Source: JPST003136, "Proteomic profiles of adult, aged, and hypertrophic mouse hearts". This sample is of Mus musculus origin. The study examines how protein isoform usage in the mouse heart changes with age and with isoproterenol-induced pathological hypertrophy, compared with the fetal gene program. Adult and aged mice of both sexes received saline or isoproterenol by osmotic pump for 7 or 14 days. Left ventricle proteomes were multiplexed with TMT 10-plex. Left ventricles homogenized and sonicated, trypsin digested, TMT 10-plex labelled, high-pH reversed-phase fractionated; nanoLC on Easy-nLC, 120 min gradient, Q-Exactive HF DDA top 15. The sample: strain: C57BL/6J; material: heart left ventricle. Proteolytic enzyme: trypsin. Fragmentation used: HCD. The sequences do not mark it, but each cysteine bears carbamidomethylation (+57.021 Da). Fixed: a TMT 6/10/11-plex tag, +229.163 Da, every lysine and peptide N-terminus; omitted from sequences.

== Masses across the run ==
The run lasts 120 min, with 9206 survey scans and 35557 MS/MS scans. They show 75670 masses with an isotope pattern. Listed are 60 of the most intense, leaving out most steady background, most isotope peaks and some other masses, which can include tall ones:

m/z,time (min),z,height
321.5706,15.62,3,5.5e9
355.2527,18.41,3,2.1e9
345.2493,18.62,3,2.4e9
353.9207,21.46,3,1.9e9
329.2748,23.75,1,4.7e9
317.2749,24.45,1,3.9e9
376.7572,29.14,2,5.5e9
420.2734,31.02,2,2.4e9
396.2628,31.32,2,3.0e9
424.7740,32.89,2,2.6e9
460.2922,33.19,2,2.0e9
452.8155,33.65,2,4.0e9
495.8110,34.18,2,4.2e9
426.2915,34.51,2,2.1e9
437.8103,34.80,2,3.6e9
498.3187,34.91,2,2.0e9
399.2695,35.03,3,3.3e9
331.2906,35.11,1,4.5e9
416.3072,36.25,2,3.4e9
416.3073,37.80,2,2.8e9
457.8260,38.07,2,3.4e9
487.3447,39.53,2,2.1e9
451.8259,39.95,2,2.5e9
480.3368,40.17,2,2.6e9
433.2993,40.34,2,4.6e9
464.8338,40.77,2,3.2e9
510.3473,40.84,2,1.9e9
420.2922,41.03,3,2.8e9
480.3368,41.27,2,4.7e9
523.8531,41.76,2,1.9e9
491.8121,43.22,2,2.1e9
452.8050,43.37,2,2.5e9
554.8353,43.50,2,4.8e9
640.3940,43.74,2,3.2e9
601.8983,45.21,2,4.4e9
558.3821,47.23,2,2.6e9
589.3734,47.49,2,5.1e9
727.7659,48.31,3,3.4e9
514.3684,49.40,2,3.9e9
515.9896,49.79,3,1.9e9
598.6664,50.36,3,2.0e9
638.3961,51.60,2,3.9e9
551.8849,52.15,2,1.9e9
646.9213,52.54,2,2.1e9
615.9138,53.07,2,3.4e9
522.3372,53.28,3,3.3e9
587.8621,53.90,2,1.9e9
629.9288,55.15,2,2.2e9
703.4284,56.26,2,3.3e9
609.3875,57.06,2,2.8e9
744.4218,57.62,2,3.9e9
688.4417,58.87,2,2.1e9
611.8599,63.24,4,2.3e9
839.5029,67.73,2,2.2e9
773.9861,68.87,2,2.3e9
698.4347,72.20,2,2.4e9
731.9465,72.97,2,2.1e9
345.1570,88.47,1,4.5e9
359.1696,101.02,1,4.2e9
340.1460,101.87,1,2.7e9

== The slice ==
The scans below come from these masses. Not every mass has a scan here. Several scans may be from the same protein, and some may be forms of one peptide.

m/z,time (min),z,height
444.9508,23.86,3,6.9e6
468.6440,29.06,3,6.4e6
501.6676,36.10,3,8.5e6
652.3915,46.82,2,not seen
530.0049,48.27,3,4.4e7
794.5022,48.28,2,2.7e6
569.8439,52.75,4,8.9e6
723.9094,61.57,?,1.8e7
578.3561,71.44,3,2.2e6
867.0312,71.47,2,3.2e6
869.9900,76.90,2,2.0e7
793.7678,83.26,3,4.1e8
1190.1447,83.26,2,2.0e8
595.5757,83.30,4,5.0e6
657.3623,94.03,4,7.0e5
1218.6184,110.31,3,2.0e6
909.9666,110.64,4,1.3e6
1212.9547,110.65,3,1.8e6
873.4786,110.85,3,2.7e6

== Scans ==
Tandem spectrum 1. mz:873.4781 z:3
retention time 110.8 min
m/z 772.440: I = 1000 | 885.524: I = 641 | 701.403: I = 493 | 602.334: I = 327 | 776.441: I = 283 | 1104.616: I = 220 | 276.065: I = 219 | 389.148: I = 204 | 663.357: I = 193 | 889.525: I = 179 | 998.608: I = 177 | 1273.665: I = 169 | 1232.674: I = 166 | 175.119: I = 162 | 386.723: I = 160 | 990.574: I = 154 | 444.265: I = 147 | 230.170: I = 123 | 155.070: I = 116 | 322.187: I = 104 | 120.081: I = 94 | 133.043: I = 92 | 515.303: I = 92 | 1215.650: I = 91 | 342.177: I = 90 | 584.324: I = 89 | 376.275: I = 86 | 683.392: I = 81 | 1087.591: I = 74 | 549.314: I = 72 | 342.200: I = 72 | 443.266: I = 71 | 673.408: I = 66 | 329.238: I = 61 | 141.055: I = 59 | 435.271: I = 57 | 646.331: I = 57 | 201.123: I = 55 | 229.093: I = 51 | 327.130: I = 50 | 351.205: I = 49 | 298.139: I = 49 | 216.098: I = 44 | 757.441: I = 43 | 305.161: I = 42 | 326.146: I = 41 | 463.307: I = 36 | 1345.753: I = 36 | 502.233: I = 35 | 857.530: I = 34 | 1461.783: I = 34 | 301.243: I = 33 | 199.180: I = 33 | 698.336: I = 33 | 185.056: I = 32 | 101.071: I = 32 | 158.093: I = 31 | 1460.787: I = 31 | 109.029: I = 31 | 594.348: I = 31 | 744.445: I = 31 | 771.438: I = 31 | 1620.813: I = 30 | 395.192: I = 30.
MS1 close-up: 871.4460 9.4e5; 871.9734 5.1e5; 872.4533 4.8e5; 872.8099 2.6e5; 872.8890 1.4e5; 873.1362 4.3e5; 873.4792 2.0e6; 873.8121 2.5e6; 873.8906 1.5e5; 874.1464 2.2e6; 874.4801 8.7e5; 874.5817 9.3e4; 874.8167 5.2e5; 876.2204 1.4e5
Peptide matches:
1. VDASVALLCDIQNTIINNLFR	99%
Peak assignments: [(101.071, "immonium Q"), (120.081, "immonium F"), (133.043, "immonium C(cam)"), (158.093, "y1-NH3"), (175.119, "y1"), (216.098, "internal NT"), (229.093, "internal NN"), (230.170, "intact tag"), (276.065, "internal CD"), (301.243, "a1"), (305.161, "y2-NH3"), (322.187, "y2"), (329.238, "b1"), (342.177, "internal INN"), (389.148, "internal LCD"), (435.271, "y3"), (444.265, "b2"), (502.233, "internal LLCD"), (515.303, "b3"), (549.314, "y4"), (584.324, "b4-H2O"), (602.334, "b4"), (646.331, "y5-NH3"), (663.357, "y5"), (673.408, "a5"), (683.392, "b5-H2O"), (701.403, "b5"), (744.445, "a6"), (772.440, "b6"), (776.441, "y6"), (857.530, "a7"), (885.524, "b7"), (889.525, "y7"), (990.574, "y8"), (998.608, "b8"), (1087.591, "y9-NH3"), (1104.616, "y9"), (1215.650, "y10-NH3"), (1232.674, "y10"), (1273.665, "b10"), (1345.753, "y11"), (1460.787, "y12"), (1461.783, "y12 isotope"), (1620.813, "y13")]

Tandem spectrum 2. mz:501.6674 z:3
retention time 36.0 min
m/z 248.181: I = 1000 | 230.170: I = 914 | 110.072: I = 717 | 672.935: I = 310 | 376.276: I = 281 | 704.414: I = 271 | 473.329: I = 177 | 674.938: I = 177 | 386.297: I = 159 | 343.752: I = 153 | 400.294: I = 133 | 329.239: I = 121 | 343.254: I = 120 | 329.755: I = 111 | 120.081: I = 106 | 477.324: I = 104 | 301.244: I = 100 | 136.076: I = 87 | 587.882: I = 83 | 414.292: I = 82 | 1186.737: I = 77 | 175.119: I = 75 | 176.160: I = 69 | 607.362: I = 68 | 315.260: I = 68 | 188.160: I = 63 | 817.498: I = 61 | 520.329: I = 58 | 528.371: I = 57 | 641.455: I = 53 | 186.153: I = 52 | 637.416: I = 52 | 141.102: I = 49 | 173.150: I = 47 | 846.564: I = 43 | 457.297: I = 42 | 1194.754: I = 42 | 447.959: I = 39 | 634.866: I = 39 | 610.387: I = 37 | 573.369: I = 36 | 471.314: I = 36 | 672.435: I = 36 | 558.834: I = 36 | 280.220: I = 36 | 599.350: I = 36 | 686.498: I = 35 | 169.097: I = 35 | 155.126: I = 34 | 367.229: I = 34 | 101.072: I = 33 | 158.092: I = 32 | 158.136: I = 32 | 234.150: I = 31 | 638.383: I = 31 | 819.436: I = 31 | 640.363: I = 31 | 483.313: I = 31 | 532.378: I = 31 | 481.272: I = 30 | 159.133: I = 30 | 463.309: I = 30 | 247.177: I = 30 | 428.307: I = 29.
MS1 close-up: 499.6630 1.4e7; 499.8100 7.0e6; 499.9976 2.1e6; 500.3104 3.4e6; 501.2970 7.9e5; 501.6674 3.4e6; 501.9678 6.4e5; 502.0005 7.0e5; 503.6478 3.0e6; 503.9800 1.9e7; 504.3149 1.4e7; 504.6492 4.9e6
Peptide matches:
1. VKLPSGSK	99%
Peak assignments: [(230.170, "intact tag"), (301.244, "a1"), (329.239, "b1"), (343.752, "b2++"), (376.276, "y1"), (400.294, "b3++"), (463.309, "y2"), (520.329, "y3"), (587.882, "y7++"), (607.362, "y4"), (686.498, "b2"), (704.414, "y5"), (817.498, "y6")]

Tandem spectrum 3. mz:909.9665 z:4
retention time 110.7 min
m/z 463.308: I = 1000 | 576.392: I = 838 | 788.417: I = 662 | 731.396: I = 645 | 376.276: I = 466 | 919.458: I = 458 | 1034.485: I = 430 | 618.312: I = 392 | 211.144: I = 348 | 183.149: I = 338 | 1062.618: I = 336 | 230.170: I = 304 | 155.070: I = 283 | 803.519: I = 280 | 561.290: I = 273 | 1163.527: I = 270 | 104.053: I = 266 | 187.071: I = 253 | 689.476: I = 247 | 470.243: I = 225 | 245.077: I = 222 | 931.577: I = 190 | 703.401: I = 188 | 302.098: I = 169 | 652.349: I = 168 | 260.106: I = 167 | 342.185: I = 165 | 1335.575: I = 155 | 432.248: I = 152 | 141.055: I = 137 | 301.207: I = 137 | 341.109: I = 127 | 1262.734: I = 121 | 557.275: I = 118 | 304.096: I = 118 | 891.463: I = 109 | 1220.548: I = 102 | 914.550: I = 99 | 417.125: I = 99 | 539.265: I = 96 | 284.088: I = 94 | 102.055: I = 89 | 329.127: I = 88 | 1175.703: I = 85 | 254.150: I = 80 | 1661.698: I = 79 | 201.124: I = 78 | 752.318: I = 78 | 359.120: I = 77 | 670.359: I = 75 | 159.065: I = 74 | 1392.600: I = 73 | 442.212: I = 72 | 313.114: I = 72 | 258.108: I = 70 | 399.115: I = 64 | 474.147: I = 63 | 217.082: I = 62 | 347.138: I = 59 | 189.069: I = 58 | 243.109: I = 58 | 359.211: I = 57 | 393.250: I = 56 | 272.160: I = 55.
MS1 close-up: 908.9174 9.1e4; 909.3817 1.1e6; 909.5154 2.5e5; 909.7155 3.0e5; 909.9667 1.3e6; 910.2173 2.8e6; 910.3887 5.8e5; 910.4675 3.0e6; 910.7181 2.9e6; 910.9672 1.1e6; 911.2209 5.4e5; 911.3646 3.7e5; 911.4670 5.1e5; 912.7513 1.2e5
Peptide matches:
1. AMEGLGMDEGDGEASILPIMQSIMQNLLSK	99%
Peak assignments: [(102.055, "immonium E"), (104.053, "immonium M"), (183.149, "internal LP-CO"), (187.071, "internal EG"), (189.069, "internal GM"), (201.124, "internal SI"), (211.144, "internal LP"), (217.082, "internal DE-CO"), (230.170, "intact tag"), (243.109, "internal QN"), (245.077, "internal DE"), (254.150, "internal ASI-H2O"), (258.108, "internal GEA"), (260.106, "internal MQ"), (272.160, "internal ASI"), (284.088, "internal DEG-H2O"), (301.207, "b1"), (302.098, "internal DEG"), (304.096, "internal GMD"), (329.127, "internal MQS-H2O"), (342.185, "internal PIM"), (347.138, "internal MQS"), (359.120, "internal EGDG"), (376.276, "y1"), (417.125, "internal DEGD"), (432.248, "b2"), (463.308, "y2"), (470.243, "internal PIMQ"), (557.275, "internal PIMQS"), (561.290, "b3"), (576.392, "y3"), (618.312, "b4"), (670.359, "internal PIMQSI"), (689.476, "y4"), (703.401, "a5"), (731.396, "b5"), (788.417, "b6"), (803.519, "y5"), (891.463, "a7"), (914.550, "y6-NH3"), (919.458, "b7"), (931.577, "y6"), (1034.485, "b8"), (1062.618, "y7"), (1163.527, "b9"), (1175.703, "y8"), (1220.548, "b10"), (1262.734, "y9"), (1335.575, "b11"), (1392.600, "b12"), (1661.698, "b15-H2O")]

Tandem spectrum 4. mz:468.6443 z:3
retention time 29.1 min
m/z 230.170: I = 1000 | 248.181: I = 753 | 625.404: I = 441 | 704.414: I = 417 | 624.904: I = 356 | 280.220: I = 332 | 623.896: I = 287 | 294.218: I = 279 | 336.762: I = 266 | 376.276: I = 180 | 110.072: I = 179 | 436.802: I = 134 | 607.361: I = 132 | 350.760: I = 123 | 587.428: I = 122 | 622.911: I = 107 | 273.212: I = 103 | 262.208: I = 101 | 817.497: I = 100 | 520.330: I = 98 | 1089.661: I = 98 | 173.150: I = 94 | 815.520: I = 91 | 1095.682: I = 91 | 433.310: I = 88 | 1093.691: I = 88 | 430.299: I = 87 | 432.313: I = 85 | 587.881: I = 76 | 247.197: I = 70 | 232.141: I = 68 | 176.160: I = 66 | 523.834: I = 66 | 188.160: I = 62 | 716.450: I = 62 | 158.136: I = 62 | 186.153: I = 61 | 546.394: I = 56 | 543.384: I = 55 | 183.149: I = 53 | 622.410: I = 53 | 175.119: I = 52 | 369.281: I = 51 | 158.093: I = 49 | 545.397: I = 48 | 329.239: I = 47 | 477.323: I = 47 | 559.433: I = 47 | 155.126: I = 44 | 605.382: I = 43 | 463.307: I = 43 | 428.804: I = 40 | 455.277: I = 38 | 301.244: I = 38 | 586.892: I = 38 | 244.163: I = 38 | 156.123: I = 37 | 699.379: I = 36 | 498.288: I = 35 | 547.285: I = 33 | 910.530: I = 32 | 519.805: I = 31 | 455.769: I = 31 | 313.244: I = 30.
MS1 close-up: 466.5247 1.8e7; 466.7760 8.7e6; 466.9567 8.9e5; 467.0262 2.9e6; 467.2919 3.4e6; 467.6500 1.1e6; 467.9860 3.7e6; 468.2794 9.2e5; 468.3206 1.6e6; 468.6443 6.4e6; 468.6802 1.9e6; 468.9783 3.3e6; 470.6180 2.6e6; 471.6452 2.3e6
Against scan 2, this peptide measures about 99.07 Da lighter. The peaks in common include that scan's y1, y2, y3, y4, y5 and y6. Shifted by that mass, divided by the ion's charge: that scan's b2 to 587.428 (b1 here), b2++ to 294.218 (b1++ here), b3++ to 350.760 (b2++ here).
Peptide matches:
1. KLPSGSK	99%
Peak assignments: [(230.170, "intact tag"), (294.218, "b1++"), (350.760, "b2++"), (376.276, "y1"), (463.307, "y2"), (520.330, "y3"), (559.433, "a1"), (587.428, "b1"), (607.361, "y4"), (704.414, "y5"), (817.497, "y6")]

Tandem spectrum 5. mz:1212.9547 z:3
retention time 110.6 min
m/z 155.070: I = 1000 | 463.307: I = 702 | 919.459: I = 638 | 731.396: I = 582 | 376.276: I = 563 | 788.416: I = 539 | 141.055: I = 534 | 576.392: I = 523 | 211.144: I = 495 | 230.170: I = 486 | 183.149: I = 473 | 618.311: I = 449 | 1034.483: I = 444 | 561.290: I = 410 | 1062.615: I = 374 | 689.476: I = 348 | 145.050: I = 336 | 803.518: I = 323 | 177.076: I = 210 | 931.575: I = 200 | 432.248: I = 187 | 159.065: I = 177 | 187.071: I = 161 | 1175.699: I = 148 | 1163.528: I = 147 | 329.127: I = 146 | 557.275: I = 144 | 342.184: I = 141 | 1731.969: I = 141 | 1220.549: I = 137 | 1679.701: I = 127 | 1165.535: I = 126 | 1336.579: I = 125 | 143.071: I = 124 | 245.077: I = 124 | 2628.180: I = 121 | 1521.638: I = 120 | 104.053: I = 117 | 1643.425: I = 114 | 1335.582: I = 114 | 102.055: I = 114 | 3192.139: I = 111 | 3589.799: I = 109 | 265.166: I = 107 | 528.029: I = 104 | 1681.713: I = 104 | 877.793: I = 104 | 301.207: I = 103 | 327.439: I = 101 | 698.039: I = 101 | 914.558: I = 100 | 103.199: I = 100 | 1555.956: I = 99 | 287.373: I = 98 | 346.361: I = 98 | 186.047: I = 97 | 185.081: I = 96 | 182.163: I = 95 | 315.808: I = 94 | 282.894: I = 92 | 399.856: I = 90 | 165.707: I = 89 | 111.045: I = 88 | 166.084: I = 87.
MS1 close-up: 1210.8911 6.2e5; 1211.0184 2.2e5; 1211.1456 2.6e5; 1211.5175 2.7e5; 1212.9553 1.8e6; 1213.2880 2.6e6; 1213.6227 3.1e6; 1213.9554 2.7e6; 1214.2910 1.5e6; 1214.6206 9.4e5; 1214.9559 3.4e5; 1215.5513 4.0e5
Same neutral mass as scan 3, at another charge and at about the same time. Shared peaks include that scan's y1, y2, y3, y4, y5, y6, y7 and y8.
Peptide matches:
1. AMEGLGMDEGDGEASILPIMQSIMQNLLSK	99%
Peak assignments: [(102.055, "immonium E"), (104.053, "immonium M"), (183.149, "internal LP-CO"), (187.071, "internal EG"), (211.144, "internal LP"), (230.170, "intact tag"), (245.077, "internal DE"), (301.207, "b1"), (342.184, "internal PIM"), (376.276, "y1"), (432.248, "b2"), (463.307, "y2"), (557.275, "internal PIMQS"), (561.290, "b3"), (576.392, "y3"), (618.311, "b4"), (689.476, "y4"), (731.396, "b5"), (788.416, "b6"), (803.518, "y5"), (914.558, "y6-NH3"), (919.459, "b7"), (931.575, "y6"), (1034.483, "b8"), (1062.615, "y7"), (1163.528, "b9"), (1175.699, "y8"), (1220.549, "b10"), (1335.582, "b11"), (1336.579, "b11 isotope"), (1521.638, "b13"), (1679.701, "b15"), (1731.969, "y13")]

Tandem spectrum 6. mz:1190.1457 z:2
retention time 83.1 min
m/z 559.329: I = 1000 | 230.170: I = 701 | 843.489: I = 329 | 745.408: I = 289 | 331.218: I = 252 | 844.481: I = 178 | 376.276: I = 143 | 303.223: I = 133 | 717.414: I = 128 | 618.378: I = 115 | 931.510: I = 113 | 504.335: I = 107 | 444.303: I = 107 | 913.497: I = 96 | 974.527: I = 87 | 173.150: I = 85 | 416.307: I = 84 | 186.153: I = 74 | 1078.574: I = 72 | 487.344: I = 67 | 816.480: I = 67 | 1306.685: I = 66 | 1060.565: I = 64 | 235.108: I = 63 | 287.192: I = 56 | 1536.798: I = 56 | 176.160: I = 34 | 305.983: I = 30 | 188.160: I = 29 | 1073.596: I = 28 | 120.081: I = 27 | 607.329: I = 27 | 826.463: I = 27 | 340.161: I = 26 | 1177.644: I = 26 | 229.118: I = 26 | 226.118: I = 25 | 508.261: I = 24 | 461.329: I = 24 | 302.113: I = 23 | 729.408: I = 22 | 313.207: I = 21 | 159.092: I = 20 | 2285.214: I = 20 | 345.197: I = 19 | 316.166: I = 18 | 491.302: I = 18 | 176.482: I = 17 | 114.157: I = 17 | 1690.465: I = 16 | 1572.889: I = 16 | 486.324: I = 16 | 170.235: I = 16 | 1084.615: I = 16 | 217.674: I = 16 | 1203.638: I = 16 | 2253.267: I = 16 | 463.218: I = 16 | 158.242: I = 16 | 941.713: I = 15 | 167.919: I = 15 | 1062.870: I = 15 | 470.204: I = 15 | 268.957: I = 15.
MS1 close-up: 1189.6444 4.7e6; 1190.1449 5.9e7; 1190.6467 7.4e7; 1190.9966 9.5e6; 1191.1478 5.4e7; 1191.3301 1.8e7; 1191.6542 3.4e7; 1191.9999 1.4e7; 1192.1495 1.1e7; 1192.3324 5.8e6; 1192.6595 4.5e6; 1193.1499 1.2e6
Peptide matches:
1. TIDWVSFVEVMPQNQK	99%
Peak assignments: [(120.081, "immonium F"), (159.092, "immonium W"), (226.118, "internal PQ"), (229.118, "internal ID"), (230.170, "intact tag"), (235.108, "internal SF"), (302.113, "internal DW"), (303.223, "a1"), (331.218, "b1"), (340.161, "internal PQN"), (376.276, "y1"), (416.307, "a2"), (444.303, "b2"), (463.218, "internal SFVE"), (486.324, "y2-H2O"), (504.335, "y2"), (559.329, "b3"), (618.378, "y3"), (717.414, "a4"), (729.408, "y4-NH3"), (745.408, "b4"), (816.480, "a5"), (826.463, "b5-H2O"), (843.489, "y5"), (844.481, "b5"), (913.497, "b6-H2O"), (931.510, "b6"), (974.527, "y6"), (1060.565, "b7-H2O"), (1073.596, "y7"), (1078.574, "b7"), (1177.644, "b8"), (1306.685, "b9"), (1536.798, "b11")]

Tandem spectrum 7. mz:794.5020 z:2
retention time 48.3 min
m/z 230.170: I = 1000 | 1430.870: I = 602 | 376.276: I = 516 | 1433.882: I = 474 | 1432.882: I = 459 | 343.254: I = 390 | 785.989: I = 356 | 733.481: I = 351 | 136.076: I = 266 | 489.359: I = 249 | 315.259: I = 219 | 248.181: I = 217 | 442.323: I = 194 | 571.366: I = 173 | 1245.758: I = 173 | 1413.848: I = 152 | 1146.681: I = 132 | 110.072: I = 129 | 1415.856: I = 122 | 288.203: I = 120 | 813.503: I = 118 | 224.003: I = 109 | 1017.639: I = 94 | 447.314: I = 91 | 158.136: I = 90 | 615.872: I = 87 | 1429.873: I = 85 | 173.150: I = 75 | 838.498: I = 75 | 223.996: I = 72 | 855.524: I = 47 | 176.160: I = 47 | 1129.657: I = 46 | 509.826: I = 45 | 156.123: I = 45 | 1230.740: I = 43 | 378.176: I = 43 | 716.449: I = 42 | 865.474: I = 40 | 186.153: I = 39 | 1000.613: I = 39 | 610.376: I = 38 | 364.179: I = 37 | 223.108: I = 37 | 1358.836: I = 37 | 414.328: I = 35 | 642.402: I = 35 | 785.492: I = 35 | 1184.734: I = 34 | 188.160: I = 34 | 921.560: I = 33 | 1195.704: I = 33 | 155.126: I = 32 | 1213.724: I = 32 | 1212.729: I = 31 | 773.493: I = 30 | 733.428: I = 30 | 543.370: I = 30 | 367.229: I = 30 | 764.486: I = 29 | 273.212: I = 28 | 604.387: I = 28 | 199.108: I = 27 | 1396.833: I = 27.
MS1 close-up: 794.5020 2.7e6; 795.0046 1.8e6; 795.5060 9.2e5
Peptide matches:
1. LVEAGRPFIK	99%
Peak assignments: [(230.170, "intact tag"), (315.259, "a1"), (343.254, "b1"), (376.276, "y1"), (414.328, "a2"), (442.323, "b2"), (489.359, "y2"), (543.370, "a3"), (571.366, "b3"), (642.402, "b4"), (716.449, "y4-NH3"), (733.481, "y4"), (785.492, "precursor-H2O++"), (785.989, "precursor-NH3++"), (838.498, "b6-NH3"), (855.524, "b6"), (1000.613, "y7-NH3"), (1017.639, "y7"), (1129.657, "y8-NH3"), (1146.681, "y8"), (1184.734, "a9"), (1195.704, "b9-NH3"), (1212.729, "b9"), (1213.724, "b9 isotope"), (1245.758, "y9")]

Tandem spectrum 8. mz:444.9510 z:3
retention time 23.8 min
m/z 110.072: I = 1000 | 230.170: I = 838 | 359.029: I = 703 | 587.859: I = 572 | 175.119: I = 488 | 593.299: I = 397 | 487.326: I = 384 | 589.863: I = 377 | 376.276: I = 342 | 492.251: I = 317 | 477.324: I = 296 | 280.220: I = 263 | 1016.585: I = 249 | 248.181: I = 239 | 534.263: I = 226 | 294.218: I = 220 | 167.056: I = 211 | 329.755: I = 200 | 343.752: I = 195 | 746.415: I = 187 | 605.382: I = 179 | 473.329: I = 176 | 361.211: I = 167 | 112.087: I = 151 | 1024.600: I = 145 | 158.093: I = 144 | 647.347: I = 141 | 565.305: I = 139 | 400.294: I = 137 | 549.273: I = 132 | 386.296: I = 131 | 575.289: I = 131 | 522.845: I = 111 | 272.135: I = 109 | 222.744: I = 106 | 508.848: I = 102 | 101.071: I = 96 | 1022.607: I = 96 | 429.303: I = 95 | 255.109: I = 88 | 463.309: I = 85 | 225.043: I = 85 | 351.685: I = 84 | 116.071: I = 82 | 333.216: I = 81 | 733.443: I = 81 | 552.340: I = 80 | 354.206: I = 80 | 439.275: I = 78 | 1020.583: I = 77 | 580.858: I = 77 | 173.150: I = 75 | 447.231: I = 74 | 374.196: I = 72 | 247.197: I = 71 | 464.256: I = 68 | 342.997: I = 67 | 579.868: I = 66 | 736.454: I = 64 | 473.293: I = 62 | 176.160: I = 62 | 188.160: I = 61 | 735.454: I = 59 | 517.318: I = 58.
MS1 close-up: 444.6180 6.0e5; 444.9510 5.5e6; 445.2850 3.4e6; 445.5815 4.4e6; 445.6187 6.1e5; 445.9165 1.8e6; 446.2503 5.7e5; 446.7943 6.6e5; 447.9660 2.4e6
Peptide matches:
1. KVISSANR	99%
Peak assignments: [(112.087, "immonium R-NH3"), (158.093, "y1-NH3"), (175.119, "y1"), (230.170, "intact tag"), (272.135, "y2-NH3"), (294.218, "b1++"), (343.752, "b2++"), (400.294, "b3++"), (439.275, "precursor-NH3+++"), (447.231, "y4"), (487.326, "b5++"), (522.845, "b6++"), (534.263, "y5"), (579.868, "b7++"), (647.347, "y6"), (746.415, "y7")]

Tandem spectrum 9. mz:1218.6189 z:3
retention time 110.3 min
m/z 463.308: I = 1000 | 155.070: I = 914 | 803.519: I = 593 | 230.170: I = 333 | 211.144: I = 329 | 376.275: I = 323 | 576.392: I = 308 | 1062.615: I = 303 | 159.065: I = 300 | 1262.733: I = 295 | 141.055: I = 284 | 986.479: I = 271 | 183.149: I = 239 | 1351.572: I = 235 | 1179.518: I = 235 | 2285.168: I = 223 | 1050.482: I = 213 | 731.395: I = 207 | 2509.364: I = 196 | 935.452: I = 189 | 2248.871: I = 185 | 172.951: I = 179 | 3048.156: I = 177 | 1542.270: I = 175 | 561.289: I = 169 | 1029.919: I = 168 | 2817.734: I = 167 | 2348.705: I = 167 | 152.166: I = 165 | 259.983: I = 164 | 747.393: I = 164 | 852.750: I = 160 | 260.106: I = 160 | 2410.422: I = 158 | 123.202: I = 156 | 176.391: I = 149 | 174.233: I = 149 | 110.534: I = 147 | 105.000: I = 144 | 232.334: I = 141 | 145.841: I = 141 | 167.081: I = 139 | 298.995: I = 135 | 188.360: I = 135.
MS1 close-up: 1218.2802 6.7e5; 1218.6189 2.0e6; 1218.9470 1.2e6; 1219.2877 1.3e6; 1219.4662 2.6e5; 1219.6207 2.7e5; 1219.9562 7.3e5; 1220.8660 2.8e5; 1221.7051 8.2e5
Peptide matches:
1. AMEGLGM(+15.99)DEGDGEASILPIMQSIMQNLLSK at M+1	85%
Peak assignments: [(230.170, "intact tag"), (376.275, "y1"), (463.308, "y2"), (561.289, "b3"), (576.392, "y3"), (731.395, "b5"), (803.519, "y5"), (935.452, "b7"), (986.479, "b8-CH4SO"), (1050.482, "b8"), (1062.615, "y7"), (1179.518, "b9"), (1262.733, "y9"), (1351.572, "b11")]

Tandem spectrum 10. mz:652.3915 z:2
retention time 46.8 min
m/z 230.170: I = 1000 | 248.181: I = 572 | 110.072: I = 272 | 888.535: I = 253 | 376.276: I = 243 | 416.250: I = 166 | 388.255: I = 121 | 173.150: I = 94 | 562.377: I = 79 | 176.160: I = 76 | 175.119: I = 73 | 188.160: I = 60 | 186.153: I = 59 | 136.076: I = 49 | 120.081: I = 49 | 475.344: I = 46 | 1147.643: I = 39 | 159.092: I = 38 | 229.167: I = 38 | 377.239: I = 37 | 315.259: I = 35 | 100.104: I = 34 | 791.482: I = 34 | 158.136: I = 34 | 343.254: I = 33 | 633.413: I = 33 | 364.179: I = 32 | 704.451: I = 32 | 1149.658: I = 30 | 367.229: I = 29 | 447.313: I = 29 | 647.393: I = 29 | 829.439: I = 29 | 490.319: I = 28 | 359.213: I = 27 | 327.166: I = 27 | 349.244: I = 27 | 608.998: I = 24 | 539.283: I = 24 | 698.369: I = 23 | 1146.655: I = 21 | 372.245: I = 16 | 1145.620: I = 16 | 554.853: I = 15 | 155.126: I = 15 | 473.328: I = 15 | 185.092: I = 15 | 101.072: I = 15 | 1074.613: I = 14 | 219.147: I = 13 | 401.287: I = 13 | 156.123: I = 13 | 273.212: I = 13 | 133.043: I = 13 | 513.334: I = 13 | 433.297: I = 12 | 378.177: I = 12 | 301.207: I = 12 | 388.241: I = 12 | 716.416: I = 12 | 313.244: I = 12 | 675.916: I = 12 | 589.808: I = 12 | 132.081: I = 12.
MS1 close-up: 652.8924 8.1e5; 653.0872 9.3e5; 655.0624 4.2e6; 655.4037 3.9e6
Peptide matches:
1. WPSAASVK	99%
Peak assignments: [(159.092, "immonium W"), (230.170, "intact tag"), (327.166, "internal PSAA"), (376.276, "y1"), (388.255, "a1"), (416.250, "b1"), (475.344, "y2"), (562.377, "y3"), (633.413, "y4"), (704.451, "y5"), (791.482, "y6"), (829.439, "b6"), (888.535, "y7")]

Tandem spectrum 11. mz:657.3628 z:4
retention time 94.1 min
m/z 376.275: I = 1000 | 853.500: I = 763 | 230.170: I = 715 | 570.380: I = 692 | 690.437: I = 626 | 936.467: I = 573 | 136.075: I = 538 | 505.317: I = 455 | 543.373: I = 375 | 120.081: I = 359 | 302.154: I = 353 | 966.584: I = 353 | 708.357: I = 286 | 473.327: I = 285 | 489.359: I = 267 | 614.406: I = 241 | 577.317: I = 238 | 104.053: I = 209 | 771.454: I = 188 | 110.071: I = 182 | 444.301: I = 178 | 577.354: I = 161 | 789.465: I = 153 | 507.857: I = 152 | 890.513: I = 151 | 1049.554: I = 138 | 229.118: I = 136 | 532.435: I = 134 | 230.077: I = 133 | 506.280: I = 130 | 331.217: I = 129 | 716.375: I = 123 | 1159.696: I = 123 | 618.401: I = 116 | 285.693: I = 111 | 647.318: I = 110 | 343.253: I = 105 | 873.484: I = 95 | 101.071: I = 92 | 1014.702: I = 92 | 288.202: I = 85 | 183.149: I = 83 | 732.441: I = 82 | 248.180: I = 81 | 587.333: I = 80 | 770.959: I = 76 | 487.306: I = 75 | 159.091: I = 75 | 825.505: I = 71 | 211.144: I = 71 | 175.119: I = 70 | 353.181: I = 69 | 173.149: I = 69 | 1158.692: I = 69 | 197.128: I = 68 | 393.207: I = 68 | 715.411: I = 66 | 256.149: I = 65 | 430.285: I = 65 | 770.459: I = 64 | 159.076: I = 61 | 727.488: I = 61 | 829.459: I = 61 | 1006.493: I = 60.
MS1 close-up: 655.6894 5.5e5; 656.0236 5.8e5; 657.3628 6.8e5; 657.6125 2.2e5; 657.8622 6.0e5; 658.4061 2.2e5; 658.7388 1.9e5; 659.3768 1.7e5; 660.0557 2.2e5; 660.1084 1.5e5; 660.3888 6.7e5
Peptide matches:
1. FEAMLDLMQQLQALGHPPK at M+1	85%
Peak assignments: [(101.071, "immonium Q"), (104.053, "immonium M"), (110.071, "immonium H"), (120.081, "immonium F"), (230.170, "intact tag"), (285.693, "y3++"), (376.275, "y1"), (473.327, "y2"), (506.280, "b2"), (570.380, "y3"), (577.317, "b3"), (708.357, "b4"), (936.467, "b6"), (1049.554, "b7")]

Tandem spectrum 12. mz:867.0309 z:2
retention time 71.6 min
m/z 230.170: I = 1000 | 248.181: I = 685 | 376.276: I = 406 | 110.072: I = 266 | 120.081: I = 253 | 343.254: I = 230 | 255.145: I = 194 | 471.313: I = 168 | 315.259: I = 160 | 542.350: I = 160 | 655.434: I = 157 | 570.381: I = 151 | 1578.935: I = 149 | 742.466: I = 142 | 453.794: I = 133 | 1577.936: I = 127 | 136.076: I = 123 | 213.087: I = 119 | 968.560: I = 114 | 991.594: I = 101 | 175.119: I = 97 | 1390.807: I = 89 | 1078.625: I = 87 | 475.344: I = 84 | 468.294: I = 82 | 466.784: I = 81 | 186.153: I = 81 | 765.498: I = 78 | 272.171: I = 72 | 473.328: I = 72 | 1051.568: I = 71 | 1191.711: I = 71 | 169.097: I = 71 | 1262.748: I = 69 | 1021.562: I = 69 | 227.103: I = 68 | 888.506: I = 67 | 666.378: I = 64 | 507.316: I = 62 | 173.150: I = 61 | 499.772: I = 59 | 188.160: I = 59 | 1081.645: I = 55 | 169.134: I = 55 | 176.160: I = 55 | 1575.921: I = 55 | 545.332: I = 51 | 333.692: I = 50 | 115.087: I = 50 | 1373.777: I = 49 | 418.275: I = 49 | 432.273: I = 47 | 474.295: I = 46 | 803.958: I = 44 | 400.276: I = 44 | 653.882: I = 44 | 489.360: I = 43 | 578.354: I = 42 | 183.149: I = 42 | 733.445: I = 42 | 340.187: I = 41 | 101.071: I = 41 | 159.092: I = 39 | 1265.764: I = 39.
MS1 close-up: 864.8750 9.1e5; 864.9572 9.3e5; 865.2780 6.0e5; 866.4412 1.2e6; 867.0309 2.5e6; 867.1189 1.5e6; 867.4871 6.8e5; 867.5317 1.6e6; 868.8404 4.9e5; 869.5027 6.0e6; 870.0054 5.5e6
Peptide matches:
1. LQALSPELLAPVPR	99%
Peak assignments: [(101.071, "immonium Q"), (175.119, "y1"), (230.170, "intact tag"), (255.145, "y2-NH3"), (272.171, "y2"), (315.259, "a1"), (340.187, "internal PEL"), (343.254, "b1"), (468.294, "y4"), (471.313, "b2"), (542.350, "b3"), (655.434, "b4"), (742.466, "b5"), (765.498, "y7"), (968.560, "b7"), (991.594, "y9"), (1078.625, "y10"), (1081.645, "b8"), (1191.711, "y11"), (1262.748, "y12"), (1265.764, "b10"), (1373.777, "y13-NH3"), (1390.807, "y13")]

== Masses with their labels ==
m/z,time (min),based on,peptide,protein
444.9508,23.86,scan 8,KVISSANR,Rpl8
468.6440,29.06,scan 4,KLPSGSK,Rpl8
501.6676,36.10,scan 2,VKLPSGSK,Rpl8
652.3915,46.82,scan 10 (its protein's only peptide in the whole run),WPSAASVK,Rasip1 (rests on one peptide)
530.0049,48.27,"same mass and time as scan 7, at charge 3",LVEAGRPFIK,Acadsb
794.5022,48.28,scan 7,LVEAGRPFIK,Acadsb
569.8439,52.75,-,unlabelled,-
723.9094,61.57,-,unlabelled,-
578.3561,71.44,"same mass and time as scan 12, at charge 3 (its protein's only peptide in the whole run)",LQALSPELLAPVPR,Lrg1 (rests on one peptide)
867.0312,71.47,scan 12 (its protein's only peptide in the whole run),LQALSPELLAPVPR,Lrg1 (rests on one peptide)
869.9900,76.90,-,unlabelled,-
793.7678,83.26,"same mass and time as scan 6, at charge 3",TIDWVSFVEVMPQNQK,Atp5pd
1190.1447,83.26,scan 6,TIDWVSFVEVMPQNQK,Atp5pd
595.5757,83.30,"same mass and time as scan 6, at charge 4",TIDWVSFVEVMPQNQK,Atp5pd
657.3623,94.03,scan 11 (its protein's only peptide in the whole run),FEAMLDLMQQLQALGHPPK at M+1,Pex19 (rests on one peptide)
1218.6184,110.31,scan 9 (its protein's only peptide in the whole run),AMEGLGM(+15.99)DEGDGEASILPIMQSIMQNLLSK at M+1,Pex19 (rests on one peptide)
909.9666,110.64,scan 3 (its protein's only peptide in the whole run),AMEGLGMDEGDGEASILPIMQSIMQNLLSK,Pex19 (rests on one peptide)
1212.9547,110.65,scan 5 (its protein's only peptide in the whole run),AMEGLGMDEGDGEASILPIMQSIMQNLLSK,Pex19 (rests on one peptide)
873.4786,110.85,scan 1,VDASVALLCDIQNTIINNLFR,Acadsb

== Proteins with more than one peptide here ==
- Scans 1 and 7: 2 peptides of Short/branched chain specific acyl-CoA dehydrogenase, mitochondrial (Acadsb, Q9DBL1). These scans cover residues 131-151 and 356-365 of its 432 residues.
- Scans 2, 4 and 8: 3 peptides of Large ribosomal subunit protein uL2 (Rpl8, P62918). These scans cover residues 148-163 of its 257 residues.
- Scans 3, 5, 9 and 11: 2 peptides of Peroxisomal biogenesis factor 19 (Pex19, Q8VCI5). These scans cover residues 156-185 and 248-266 of its 299 residues.